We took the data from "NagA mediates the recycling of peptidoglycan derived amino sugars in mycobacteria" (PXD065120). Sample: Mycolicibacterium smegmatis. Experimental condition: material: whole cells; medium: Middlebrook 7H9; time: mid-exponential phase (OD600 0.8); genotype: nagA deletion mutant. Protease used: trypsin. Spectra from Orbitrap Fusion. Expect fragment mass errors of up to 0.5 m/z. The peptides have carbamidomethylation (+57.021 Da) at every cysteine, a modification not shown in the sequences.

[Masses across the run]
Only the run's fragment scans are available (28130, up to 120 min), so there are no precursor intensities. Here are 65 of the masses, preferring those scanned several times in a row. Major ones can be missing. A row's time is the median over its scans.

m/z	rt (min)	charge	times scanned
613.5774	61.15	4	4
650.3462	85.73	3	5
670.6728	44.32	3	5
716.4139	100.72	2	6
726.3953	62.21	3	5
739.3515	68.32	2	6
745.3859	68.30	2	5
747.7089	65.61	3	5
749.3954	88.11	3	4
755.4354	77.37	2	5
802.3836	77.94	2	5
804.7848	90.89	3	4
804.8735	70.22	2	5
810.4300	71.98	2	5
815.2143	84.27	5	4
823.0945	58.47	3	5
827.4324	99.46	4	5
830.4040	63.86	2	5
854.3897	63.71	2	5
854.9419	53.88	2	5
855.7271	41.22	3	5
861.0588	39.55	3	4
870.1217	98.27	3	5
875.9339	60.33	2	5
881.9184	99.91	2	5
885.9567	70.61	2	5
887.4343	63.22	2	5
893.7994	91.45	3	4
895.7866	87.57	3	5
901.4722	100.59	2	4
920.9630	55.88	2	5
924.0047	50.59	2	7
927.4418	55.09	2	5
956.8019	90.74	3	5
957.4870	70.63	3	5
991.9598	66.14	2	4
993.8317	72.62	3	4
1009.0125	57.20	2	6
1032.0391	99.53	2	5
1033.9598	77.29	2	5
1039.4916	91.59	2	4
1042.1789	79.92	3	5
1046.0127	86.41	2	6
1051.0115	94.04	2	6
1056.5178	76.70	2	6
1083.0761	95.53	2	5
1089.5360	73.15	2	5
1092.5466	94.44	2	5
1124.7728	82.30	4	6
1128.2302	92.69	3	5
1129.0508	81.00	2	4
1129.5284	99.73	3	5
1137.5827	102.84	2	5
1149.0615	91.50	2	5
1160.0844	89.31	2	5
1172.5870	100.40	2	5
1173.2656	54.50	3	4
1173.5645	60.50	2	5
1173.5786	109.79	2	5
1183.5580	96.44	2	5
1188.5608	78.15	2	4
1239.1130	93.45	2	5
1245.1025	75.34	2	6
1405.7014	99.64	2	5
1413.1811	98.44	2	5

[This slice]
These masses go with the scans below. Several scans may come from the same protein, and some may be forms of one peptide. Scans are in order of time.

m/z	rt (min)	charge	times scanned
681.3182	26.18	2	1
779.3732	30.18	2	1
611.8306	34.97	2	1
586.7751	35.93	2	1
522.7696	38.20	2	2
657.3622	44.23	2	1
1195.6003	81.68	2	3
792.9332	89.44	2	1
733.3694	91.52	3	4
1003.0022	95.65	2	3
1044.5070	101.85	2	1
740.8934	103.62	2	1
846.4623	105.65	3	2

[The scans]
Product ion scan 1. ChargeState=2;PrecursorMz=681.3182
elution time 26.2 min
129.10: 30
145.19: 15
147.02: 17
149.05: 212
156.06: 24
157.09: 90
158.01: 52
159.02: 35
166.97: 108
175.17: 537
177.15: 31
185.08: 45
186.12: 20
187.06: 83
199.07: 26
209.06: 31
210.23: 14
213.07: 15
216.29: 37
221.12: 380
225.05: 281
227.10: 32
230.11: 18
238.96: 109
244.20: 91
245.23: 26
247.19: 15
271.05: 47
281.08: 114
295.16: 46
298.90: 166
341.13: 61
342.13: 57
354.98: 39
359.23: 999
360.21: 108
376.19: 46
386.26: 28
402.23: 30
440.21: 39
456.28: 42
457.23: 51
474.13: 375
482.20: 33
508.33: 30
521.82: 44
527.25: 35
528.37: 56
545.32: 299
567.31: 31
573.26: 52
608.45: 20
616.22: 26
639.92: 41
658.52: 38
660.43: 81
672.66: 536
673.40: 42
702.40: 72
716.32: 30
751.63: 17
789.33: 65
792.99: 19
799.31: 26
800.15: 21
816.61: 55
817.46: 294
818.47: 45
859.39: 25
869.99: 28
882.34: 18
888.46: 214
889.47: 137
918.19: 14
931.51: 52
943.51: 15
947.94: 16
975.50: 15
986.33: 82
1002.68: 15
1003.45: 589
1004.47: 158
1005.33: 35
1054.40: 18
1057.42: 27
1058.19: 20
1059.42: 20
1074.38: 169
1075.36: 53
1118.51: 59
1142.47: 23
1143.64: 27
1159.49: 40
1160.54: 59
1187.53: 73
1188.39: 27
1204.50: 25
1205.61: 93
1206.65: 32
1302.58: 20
Assignment: RSDDVEDADALR
Certainty: 0.99
Source protein: Uncharacterized protein (MSMEI_5574, I7GFN8)
Annotation: 129.10 = a1 | 157.09 = y1-H2O | 175.17 = y1 | 216.29 = a2 | 227.10 = b2-NH3 | 244.20 = b2 | 341.13 = b3-H2O | 359.23 = b3 or y3 | 457.23 = b4-NH3 | 474.13 = b4 or y4 | 527.25 = y5-H2O | 528.37 = y5-NH3 | 545.32 = y5 | 573.26 = b5 | 660.43 = y6 | 672.66 = prec-H2O^2 | 702.40 = b6 | 799.31 = b7-H2O | 817.46 = b7 | 818.47 = b7 13C | 888.46 = y8 or b8 | 986.33 = b9-NH3 | 1003.45 = y9 or b9 | 1057.42 = b10-NH3 | 1074.38 = b10 | 1075.36 = b10 13C | 1118.51 = y10 | 1205.61 = y11 | 1206.65 = y11 13C

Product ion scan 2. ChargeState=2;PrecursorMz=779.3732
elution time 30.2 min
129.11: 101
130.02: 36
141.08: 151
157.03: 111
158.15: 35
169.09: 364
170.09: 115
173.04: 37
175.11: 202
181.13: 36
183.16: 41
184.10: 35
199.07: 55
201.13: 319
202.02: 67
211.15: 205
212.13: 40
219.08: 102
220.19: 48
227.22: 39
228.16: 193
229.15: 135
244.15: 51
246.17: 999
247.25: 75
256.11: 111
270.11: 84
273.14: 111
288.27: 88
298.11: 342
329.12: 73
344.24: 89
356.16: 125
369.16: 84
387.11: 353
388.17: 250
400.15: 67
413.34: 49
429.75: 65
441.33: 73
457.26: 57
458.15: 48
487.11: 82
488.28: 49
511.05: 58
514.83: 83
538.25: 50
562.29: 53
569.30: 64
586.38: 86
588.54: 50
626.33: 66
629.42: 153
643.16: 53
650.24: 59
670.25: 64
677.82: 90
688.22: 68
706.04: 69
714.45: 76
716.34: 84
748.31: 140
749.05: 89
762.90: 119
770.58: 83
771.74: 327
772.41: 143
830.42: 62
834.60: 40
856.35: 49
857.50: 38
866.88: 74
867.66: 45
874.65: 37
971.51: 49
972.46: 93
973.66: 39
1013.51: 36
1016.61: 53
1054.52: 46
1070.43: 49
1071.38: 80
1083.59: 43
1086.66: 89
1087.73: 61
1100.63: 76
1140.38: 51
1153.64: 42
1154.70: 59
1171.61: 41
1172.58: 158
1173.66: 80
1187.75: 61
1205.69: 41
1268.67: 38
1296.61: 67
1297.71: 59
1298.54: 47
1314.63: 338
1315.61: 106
Assignment: GAEKAEGAAADVTPAEA
Certainty: 0.99
Source protein: Polyribonucleotide nucleotidyltransferase (pnp, A0QVQ5)
Annotation: 129.11 = b2 | 201.13 = y2-H2O | 219.08 = y2 | 369.16 = b4-NH3 or y4-H2O | 387.11 = y4 | 457.26 = b5 | 586.38 = b6 | 626.33 = b7-NH3 | 643.16 = b7 | 714.45 = b8 | 770.58 = prec-H2O^2 | 856.35 = b10 | 971.51 = b11 | 972.46 = y11 | 1070.43 = b12 | 1083.59 = y12-H2O | 1153.64 = b13-H2O | 1171.61 = b13 | 1172.58 = y13 | 1173.66 = y13 13C | 1268.67 = b14

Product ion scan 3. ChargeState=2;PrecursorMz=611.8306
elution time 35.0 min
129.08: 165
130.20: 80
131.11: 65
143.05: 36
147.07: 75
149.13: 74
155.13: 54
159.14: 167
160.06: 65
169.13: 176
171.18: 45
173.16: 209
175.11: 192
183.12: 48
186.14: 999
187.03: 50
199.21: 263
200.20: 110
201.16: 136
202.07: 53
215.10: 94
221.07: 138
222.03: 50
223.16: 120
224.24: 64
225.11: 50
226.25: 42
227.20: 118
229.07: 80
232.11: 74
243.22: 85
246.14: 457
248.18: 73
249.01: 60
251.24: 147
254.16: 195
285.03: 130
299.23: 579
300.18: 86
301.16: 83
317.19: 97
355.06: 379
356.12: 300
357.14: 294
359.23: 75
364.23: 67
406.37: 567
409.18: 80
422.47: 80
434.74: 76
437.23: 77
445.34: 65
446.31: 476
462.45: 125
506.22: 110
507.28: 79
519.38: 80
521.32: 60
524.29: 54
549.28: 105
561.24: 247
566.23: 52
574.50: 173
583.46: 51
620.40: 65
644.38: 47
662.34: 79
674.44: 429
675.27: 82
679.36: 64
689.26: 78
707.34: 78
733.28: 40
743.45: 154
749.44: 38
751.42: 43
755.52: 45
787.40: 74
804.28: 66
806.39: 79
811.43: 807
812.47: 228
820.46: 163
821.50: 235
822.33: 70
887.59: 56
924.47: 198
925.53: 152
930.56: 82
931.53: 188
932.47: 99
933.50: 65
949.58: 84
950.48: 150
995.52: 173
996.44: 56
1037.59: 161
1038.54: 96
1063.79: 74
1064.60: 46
Assignment: GQLIHIDAEAR
Certainty: 0.99
Source protein: acetolactate synthase (MSMEG_4460, A0R0P5)
Annotation: 169.13 = b2-NH3 | 175.11 = y1 | 186.14 = b2 | 229.07 = y2-NH3 | 246.14 = y2 | 299.23 = b3 | 406.37 = y7^2 | 446.31 = y4 | 519.38 = y9^2 | 521.32 = a5 | 549.28 = b5 | 561.24 = y5 | 583.46 = y10^2 | 644.38 = b6-H2O | 662.34 = b6 | 674.44 = y6 | 675.27 = y6 13C | 749.44 = a7 | 811.43 = y7 | 812.47 = y7 13C | 820.46 = a8 | 924.47 = y8 | 949.58 = a9 | 1037.59 = y9 | 1038.54 = y9 13C

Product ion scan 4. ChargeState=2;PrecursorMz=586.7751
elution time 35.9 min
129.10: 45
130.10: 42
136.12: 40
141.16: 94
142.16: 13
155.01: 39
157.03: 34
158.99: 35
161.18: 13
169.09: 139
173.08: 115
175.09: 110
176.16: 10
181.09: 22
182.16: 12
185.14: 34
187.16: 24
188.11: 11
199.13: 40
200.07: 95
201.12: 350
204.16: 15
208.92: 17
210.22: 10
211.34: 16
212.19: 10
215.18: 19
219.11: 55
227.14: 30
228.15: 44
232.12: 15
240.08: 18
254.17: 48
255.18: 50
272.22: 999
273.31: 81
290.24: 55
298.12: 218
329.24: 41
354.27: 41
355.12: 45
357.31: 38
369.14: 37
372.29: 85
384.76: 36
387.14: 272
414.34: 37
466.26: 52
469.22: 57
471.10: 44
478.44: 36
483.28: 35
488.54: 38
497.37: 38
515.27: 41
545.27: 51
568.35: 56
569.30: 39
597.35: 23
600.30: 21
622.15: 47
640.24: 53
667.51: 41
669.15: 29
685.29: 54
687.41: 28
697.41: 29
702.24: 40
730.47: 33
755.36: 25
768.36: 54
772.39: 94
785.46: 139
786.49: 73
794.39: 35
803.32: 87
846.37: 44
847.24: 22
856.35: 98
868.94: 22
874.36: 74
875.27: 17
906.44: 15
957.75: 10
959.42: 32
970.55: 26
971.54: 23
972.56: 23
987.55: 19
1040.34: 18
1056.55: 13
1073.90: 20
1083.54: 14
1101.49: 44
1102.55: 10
Compared with scan 2, this peptide measures about 385.20 Da lighter. Shared peaks include that scan's y2 and y4. Shifted by that mass: that scan's b6 to 201.12 (b2 here), b8 to 329.24 (b4 here), b12 to 685.29 (b8 here).
Assignment: AEGAAADVTPAEA
Certainty: 0.99
Source protein: Polyribonucleotide nucleotidyltransferase (pnp, A0QVQ5)
Annotation: 173.08 = a2 | 201.12 = b2 | 219.11 = y2 | 272.22 = y3-H2O | 290.24 = y3 | 329.24 = b4 | 369.14 = y4-H2O | 372.29 = a5 | 387.14 = y4 | 568.35 = b7-H2O | 685.29 = b8 | 702.24 = y7 | 755.36 = y8-H2O | 768.36 = b9-H2O | 1101.49 = y12 | 1102.55 = y12 13C

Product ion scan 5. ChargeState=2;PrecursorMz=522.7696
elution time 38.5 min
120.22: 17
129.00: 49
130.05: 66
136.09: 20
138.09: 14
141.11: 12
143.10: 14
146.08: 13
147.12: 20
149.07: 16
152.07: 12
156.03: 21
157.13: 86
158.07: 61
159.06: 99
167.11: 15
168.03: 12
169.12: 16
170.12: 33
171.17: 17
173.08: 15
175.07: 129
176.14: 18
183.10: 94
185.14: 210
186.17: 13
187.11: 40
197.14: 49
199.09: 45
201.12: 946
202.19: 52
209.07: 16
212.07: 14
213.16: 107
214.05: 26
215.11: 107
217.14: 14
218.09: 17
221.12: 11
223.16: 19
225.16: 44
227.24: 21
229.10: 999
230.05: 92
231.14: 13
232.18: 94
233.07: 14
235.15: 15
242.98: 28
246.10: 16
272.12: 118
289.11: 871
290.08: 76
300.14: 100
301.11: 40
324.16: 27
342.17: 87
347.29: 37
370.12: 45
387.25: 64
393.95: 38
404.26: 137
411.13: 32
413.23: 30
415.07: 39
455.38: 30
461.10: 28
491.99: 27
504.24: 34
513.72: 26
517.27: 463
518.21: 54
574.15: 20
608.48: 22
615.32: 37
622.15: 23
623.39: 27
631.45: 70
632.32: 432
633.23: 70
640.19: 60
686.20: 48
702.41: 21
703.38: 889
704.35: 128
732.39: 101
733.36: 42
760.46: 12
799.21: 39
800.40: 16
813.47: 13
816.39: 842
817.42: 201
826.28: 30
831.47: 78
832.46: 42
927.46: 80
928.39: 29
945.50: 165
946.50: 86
Assignment: VEIADIDNR
Certainty: 0.99
Source protein: Polyribonucleotide nucleotidyltransferase (pnp, A0QVQ5)
Annotation: 157.13 = y1-H2O | 175.07 = y1 | 201.12 = a2 | 229.10 = b2 | 272.12 = y2-NH3 | 289.11 = y2 | 324.16 = b3-H2O | 342.17 = b3 | 387.25 = y3-NH3 | 404.26 = y3 | 413.23 = b4 | 517.27 = y4 | 518.21 = y4 13C | 615.32 = y5-NH3 | 623.39 = b6-H2O | 632.32 = y5 | 633.23 = y5 13C | 703.38 = y6 | 704.35 = y6 13C | 816.39 = y7 | 817.42 = y7 13C | 927.46 = y8-H2O | 945.50 = y8 | 946.50 = y8 13C

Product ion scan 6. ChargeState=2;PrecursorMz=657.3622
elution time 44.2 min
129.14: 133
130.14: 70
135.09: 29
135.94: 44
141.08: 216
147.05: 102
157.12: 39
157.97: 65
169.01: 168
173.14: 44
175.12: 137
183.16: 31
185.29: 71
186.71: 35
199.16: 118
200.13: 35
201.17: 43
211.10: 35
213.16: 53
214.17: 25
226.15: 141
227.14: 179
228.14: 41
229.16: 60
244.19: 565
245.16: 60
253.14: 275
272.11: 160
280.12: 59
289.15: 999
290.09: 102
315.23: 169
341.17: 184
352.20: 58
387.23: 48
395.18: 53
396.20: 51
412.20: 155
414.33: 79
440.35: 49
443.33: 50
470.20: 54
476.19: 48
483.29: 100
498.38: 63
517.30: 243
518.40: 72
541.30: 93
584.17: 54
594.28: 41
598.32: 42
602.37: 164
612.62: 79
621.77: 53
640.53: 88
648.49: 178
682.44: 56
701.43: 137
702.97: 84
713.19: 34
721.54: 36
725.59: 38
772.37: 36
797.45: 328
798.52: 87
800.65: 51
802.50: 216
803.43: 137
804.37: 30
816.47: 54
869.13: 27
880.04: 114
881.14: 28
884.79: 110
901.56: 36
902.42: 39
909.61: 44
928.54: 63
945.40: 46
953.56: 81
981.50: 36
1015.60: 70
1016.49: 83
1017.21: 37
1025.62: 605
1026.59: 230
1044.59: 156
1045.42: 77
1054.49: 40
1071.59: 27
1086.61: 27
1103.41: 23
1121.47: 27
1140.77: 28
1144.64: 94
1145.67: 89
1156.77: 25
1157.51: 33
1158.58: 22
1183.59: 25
Relative to scan 5, this peptide measures about 269.19 Da heavier. Recurring here: scan 5's y1, y2, y4, y7 and y8. Moved by the same mass: that scan's b2 to 498.38 (b4 here), b4 to 682.44 (b6 here).
Assignment: LRVEIADIDNR
Certainty: 0.99
Source protein: Polyribonucleotide nucleotidyltransferase (pnp, A0QVQ5)
Annotation: 157.12 = y1-H2O | 175.12 = y1 | 253.14 = b2-NH3 | 272.11 = y2-NH3 | 289.15 = y2 | 341.17 = a3 | 387.23 = y3-NH3 | 498.38 = b4 | 517.30 = y4 | 518.40 = y4 13C | 594.28 = b5-NH3 | 648.49 = prec-H2O^2 | 682.44 = b6 | 797.45 = b7 | 798.52 = b7 13C | 816.47 = y7 | 928.54 = y8-NH3 | 945.40 = y8 | 1025.62 = b9 | 1026.59 = b9 13C | 1044.59 = y9 | 1045.42 = y9 13C | 1183.59 = y10-NH3

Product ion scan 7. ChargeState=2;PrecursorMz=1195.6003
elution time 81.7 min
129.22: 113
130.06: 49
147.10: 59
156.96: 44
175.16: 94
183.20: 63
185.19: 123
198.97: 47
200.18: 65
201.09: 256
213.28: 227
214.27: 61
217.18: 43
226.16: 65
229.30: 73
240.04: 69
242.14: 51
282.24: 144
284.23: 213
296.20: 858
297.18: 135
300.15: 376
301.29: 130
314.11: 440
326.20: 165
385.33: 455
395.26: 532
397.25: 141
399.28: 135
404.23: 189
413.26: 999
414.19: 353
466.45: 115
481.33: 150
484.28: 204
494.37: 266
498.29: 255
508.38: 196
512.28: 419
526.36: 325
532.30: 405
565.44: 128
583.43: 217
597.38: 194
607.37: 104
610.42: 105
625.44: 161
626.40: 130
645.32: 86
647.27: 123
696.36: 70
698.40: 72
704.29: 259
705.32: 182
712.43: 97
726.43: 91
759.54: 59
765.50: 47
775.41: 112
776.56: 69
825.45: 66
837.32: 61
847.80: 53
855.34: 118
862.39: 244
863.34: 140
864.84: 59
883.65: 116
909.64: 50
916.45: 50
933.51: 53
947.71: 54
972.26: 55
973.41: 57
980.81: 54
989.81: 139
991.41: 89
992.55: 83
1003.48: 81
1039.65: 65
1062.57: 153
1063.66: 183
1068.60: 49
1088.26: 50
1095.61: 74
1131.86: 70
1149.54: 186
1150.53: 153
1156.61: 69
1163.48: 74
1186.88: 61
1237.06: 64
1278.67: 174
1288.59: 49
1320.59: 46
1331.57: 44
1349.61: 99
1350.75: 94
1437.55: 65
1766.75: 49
Assignment: ISLVLVAEESAESAESAGDKGAEK
Certainty: 0.99
Source protein: Polyribonucleotide nucleotidyltransferase (pnp, A0QVQ5)
Annotation: 147.10 = y1 | 183.20 = b2-H2O | 201.09 = b2 | 296.20 = b3-H2O | 314.11 = b3 | 385.33 = a4 | 395.26 = b4-H2O | 404.23 = y4 | 413.26 = b4 | 414.19 = b4 13C | 498.29 = a5 | 508.38 = b5-H2O | 526.36 = b5 | 532.30 = y5 | 597.38 = a6 | 607.37 = b6-H2O | 625.44 = b6 | 647.27 = y6 | 696.36 = b7 | 704.29 = y7 | 775.41 = y8 | 776.56 = y8 13C | 825.45 = b8 | 847.80 = y17^2 | 862.39 = y9 | 863.34 = y9 13C | 883.65 = y18^2 | 973.41 = y10-H2O | 991.41 = y10 | 1062.57 = y11 | 1149.54 = y12 | 1150.53 = y12 13C | 1278.67 = y13 | 1331.57 = y14-H2O | 1349.61 = y14 | 1350.75 = y14 13C

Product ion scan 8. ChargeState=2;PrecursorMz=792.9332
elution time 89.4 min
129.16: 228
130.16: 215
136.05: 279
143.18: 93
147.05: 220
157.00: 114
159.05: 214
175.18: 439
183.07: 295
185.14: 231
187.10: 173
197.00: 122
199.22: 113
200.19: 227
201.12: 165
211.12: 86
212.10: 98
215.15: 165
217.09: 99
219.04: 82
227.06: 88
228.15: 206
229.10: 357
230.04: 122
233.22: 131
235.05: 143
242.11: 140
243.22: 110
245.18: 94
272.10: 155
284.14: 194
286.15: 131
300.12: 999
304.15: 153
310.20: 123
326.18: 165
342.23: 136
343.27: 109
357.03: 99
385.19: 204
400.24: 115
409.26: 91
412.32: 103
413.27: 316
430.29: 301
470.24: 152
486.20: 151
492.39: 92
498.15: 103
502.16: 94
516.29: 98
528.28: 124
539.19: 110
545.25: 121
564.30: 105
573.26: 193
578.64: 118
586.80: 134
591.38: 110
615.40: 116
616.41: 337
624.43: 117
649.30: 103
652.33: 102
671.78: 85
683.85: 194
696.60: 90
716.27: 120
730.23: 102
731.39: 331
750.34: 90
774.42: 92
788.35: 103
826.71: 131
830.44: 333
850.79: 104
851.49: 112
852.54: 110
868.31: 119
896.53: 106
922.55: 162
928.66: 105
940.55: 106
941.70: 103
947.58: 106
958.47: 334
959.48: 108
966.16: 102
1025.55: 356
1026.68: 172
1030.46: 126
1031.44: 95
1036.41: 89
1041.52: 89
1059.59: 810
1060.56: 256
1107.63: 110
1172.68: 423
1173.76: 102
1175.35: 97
Assignment: IDALLTQVDADLAAR
Certainty: 0.99
Source protein: Uncharacterized protein (MSMEI_5574, I7GFN8)
Annotation: 175.18 = y1 | 211.12 = b2-H2O | 228.15 = y2-H2O | 229.10 = b2 | 272.10 = a3 | 300.12 = b3 | 412.32 = y4-H2O | 413.27 = b4 | 430.29 = y4 | 528.28 = y5-NH3 | 545.25 = y5 | 586.80 = y11^2 | 616.41 = y6 | 731.39 = y7 | 830.44 = y8 | 940.55 = y9-H2O | 958.47 = y9 | 959.48 = y9 13C | 1041.52 = y10-H2O | 1059.59 = y10 | 1060.56 = y10 13C | 1172.68 = y11 | 1173.76 = y11 13C

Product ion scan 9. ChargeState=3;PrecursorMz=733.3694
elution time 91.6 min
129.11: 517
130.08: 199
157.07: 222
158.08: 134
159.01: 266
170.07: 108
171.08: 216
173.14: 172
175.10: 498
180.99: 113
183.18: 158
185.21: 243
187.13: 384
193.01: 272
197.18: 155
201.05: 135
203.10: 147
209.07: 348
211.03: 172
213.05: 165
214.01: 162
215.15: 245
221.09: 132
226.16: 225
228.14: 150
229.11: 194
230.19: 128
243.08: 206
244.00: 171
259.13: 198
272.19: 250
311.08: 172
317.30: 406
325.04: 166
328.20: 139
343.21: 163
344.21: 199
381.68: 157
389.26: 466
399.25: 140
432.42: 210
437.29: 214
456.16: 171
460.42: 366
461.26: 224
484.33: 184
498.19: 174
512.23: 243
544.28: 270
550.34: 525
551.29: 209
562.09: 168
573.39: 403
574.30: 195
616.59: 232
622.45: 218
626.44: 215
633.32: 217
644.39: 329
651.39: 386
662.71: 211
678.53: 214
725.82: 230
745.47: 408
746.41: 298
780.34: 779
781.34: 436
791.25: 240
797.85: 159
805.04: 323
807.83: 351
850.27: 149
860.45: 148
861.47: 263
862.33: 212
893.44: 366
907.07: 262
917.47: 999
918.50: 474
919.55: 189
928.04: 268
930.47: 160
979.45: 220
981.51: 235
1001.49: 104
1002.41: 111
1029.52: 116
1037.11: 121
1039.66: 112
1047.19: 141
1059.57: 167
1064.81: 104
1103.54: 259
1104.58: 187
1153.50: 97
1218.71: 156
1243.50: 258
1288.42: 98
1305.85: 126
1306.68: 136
Assignment: HADLLTELSDGEGDTALALTR
Certainty: 0.99
Source protein: Uncharacterized protein (MSMEI_5574, I7GFN8)
Annotation: 157.07 = y1-H2O | 175.10 = y1 | 209.07 = b2 | 259.13 = y2-NH3 | 389.26 = y3 | 437.29 = b4 | 460.42 = y4 | 550.34 = b5 | 551.29 = b5 13C | 573.39 = y5 | 574.30 = y5 13C | 626.44 = y6-H2O | 633.32 = b6-H2O | 644.39 = y6 | 651.39 = b6 | 745.47 = y7 | 780.34 = b7 | 781.34 = b7 13C | 860.45 = y8 | 893.44 = b8 | 917.47 = y9 | 918.50 = y9 13C | 1029.52 = y10-NH3 | 1103.54 = y11 | 1104.58 = y11 13C

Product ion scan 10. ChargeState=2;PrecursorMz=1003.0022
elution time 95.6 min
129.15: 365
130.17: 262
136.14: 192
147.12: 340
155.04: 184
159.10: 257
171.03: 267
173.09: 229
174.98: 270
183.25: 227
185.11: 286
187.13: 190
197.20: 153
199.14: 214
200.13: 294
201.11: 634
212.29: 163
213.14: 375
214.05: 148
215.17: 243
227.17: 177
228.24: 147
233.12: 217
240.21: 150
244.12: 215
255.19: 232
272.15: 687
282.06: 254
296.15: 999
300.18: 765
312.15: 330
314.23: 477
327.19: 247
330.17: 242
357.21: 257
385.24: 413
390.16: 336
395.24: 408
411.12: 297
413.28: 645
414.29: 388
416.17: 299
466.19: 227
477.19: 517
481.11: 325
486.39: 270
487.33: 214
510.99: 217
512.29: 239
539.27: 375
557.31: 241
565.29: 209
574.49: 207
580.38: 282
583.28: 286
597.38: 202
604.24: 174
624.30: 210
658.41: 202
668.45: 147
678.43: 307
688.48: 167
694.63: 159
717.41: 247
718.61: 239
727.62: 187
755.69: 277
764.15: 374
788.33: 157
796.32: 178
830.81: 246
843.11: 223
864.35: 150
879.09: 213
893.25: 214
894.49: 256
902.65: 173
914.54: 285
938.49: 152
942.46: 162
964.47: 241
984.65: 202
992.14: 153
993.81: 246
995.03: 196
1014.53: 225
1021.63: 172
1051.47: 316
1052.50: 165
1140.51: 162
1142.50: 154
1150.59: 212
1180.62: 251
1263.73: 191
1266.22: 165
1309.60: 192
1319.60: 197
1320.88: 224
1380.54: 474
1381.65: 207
Against scan 7, the neutral mass is about 385.20 Da lighter. Shared peaks include scan 7's b2, b3, b4 and y1. Shifted by that mass: that scan's y8 to 390.16 (y4 here), y9 to 477.19 (y5 here), y12 to 764.15 (y8 here), y13 to 893.25 (y9 here), y14 to 964.47 (y10 here).
Assignment: ISLVLVAEESAESAESAGDK
Certainty: 0.99
Source protein: Polyribonucleotide nucleotidyltransferase (pnp, A0QVQ5)
Annotation: 129.15 = y1-H2O | 147.12 = y1 | 173.09 = a2 | 201.11 = b2 | 244.12 = y2-H2O | 296.15 = b3-H2O | 314.23 = b3 | 385.24 = a4 | 390.16 = y4 | 395.24 = b4-H2O | 413.28 = b4 | 477.19 = y5 | 597.38 = a6 | 668.45 = a7 | 678.43 = b7-H2O | 764.15 = y8 | 893.25 = y9 | 964.47 = y10 | 1051.47 = y11 | 1052.50 = y11 13C | 1180.62 = y12 | 1309.60 = y13 | 1380.54 = y14 | 1381.65 = y14 13C

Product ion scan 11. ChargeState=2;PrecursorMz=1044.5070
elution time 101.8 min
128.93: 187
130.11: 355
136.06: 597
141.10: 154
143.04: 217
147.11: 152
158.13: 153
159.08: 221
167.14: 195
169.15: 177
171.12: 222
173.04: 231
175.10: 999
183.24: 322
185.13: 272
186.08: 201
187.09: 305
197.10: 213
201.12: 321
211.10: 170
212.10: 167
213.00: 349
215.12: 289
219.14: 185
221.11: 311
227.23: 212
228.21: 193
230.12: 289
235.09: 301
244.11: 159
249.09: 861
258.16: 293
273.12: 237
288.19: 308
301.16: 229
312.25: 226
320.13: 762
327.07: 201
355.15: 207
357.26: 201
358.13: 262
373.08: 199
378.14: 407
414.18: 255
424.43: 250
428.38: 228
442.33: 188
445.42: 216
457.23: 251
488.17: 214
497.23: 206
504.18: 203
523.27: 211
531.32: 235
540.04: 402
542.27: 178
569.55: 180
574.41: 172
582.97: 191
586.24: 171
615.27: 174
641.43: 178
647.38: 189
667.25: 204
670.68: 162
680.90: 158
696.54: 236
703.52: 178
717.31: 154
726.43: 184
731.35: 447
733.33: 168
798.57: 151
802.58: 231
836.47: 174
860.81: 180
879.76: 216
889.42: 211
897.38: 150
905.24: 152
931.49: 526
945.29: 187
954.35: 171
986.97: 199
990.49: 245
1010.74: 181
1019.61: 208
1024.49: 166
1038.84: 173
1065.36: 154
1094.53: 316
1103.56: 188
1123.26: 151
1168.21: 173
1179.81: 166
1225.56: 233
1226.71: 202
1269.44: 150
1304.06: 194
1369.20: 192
Assignment: TFAVSGDGGAMYSIAELATAR
Certainty: 0.90
Source protein: acetolactate synthase (MSMEG_4460, A0R0P5)
Annotation: 136.06 = imm Y | 175.10 = y1 | 221.11 = a2 | 249.09 = b2 | 320.13 = b3 | 488.17 = b5-H2O | 531.32 = y5 | 717.31 = b8-H2O | 731.35 = y7 | 931.49 = y9 | 1094.53 = y10 | 1225.56 = y11 | 1226.71 = y11 13C

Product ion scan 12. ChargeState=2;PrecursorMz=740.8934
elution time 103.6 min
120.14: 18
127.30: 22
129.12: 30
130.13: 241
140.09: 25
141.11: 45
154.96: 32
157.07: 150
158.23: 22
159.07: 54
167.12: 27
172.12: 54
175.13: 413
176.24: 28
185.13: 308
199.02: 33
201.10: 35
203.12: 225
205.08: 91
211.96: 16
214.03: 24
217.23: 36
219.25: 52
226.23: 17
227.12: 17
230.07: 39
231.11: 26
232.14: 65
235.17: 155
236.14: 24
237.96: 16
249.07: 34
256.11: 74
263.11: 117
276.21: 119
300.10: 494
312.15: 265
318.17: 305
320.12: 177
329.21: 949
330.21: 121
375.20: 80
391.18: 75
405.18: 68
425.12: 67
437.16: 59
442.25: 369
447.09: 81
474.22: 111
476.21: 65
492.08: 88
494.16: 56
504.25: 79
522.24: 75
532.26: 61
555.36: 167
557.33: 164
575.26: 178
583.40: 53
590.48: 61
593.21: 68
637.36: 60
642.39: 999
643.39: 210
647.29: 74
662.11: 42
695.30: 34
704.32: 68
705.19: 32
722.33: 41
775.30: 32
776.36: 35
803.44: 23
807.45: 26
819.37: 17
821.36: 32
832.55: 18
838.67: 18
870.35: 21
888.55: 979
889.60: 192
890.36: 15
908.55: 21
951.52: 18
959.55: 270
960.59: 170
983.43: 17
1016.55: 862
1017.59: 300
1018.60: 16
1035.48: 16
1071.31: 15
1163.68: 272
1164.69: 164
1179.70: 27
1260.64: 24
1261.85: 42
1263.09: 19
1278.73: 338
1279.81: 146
Assignment: TTDFGAFVSLLPGR
Certainty: 0.99
Source protein: Polyribonucleotide nucleotidyltransferase (pnp, A0QVQ5)
Annotation: 120.14 = imm F | 157.07 = y1-H2O | 175.13 = y1 or a2 | 185.13 = b2-H2O | 203.12 = b2 | 232.14 = y2 | 300.10 = b3-H2O | 312.15 = y3-NH3 | 318.17 = b3 | 329.21 = y3 | 437.16 = a4 | 442.25 = y4 | 447.09 = b4-H2O | 494.16 = a5 | 504.25 = b5-H2O | 522.24 = b5 | 555.36 = y5 | 575.26 = b6-H2O | 593.21 = b6 | 642.39 = y6 | 643.39 = y6 13C | 722.33 = b7-H2O | 821.36 = b8-H2O | 888.55 = y8 | 889.60 = y8 13C | 908.55 = b9-H2O | 959.55 = y9 | 960.59 = y9 13C | 1016.55 = y10 | 1017.59 = y10 13C | 1163.68 = y11 | 1164.69 = y11 13C | 1260.64 = y12-H2O | 1278.73 = y12 | 1279.81 = y12 13C

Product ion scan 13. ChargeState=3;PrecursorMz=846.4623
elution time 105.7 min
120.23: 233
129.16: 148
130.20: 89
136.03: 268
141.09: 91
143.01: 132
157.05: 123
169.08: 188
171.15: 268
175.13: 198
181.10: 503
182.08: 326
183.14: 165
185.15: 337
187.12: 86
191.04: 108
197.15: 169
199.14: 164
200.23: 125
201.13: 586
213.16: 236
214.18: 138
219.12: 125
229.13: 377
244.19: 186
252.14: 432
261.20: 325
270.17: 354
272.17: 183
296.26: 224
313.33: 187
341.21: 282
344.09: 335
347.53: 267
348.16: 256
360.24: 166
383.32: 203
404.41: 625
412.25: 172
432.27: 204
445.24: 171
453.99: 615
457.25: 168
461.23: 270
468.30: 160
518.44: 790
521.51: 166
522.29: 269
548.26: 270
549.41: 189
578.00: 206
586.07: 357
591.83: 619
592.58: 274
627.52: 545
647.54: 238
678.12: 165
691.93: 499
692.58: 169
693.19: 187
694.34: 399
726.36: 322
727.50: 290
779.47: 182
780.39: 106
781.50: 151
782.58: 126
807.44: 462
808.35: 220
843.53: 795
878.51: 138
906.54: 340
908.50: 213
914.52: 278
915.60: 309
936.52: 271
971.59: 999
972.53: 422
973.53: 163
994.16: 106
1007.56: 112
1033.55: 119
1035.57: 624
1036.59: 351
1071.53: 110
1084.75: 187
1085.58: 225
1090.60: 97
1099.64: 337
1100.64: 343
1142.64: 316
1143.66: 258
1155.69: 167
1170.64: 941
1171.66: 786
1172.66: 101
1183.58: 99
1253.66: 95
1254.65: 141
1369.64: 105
Assignment: RSPGGPAALVEFAEALGAPVVSTVGGK
Certainty: 0.99
Source protein: acetolactate synthase (MSMEG_4460, A0R0P5)
Annotation: 120.23 = imm F | 129.16 = a1 or y1-H2O | 171.15 = b3^2 | 187.12 = y2-NH3 | 244.19 = b2 | 261.20 = y3 | 341.21 = b3 | 360.24 = y4 | 404.41 = b9^2 | 453.99 = b10^2 | 461.23 = y5 | 518.44 = b11^2 | 548.26 = y6 | 591.83 = b12^2 | 627.52 = b13^2 | 691.93 = b14^2 | 694.34 = b8 | 779.47 = a9 | 807.44 = b9 | 808.35 = b9 13C | 843.53 = y9 | 878.51 = a10 | 906.54 = b10 | 914.52 = y10 | 971.59 = y11 | 972.53 = y11 13C | 1007.56 = a11 | 1035.57 = b11 | 1036.59 = b11 13C | 1084.75 = y12 | 1155.69 = y13 | 1253.66 = b13

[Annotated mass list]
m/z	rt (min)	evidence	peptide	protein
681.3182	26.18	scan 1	RSDDVEDADALR	Uncharacterized protein (I7GFN8)
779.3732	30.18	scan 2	GAEKAEGAAADVTPAEA	pnp
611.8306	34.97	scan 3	GQLIHIDAEAR	acetolactate synthase (A0R0P5)
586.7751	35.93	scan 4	AEGAAADVTPAEA	pnp
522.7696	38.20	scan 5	VEIADIDNR	pnp
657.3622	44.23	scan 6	LRVEIADIDNR	pnp
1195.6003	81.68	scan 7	ISLVLVAEESAESAESAGDKGAEK	pnp
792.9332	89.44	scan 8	IDALLTQVDADLAAR	Uncharacterized protein (I7GFN8)
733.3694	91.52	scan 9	HADLLTELSDGEGDTALALTR	Uncharacterized protein (I7GFN8)
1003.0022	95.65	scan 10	ISLVLVAEESAESAESAGDK	pnp
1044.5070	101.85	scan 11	TFAVSGDGGAMYSIAELATAR	acetolactate synthase (A0R0P5)
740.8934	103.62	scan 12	TTDFGAFVSLLPGR	pnp
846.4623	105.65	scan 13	RSPGGPAALVEFAEALGAPVVSTVGGK	acetolactate synthase (A0R0P5)

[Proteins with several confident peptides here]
- Scans 1, 8 and 9: 3 peptides of Uncharacterized protein (MSMEI_5574, I7GFN8). These scans cover residues 23-37, 77-97 and 119-130 of its 412 residues.
- Scans 2, 4, 5, 6, 7, 10 and 12: 7 peptides of Polyribonucleotide nucleotidyltransferase (pnp, A0QVQ5). These scans cover residues 673-686, 714-724 and 727-763 of its 763 residues.
- Scans 3, 11 and 13: 3 peptides of acetolactate synthase (MSMEG_4460, A0R0P5). These scans cover residues 217-243, 294-304 and 427-447 of its 540 residues.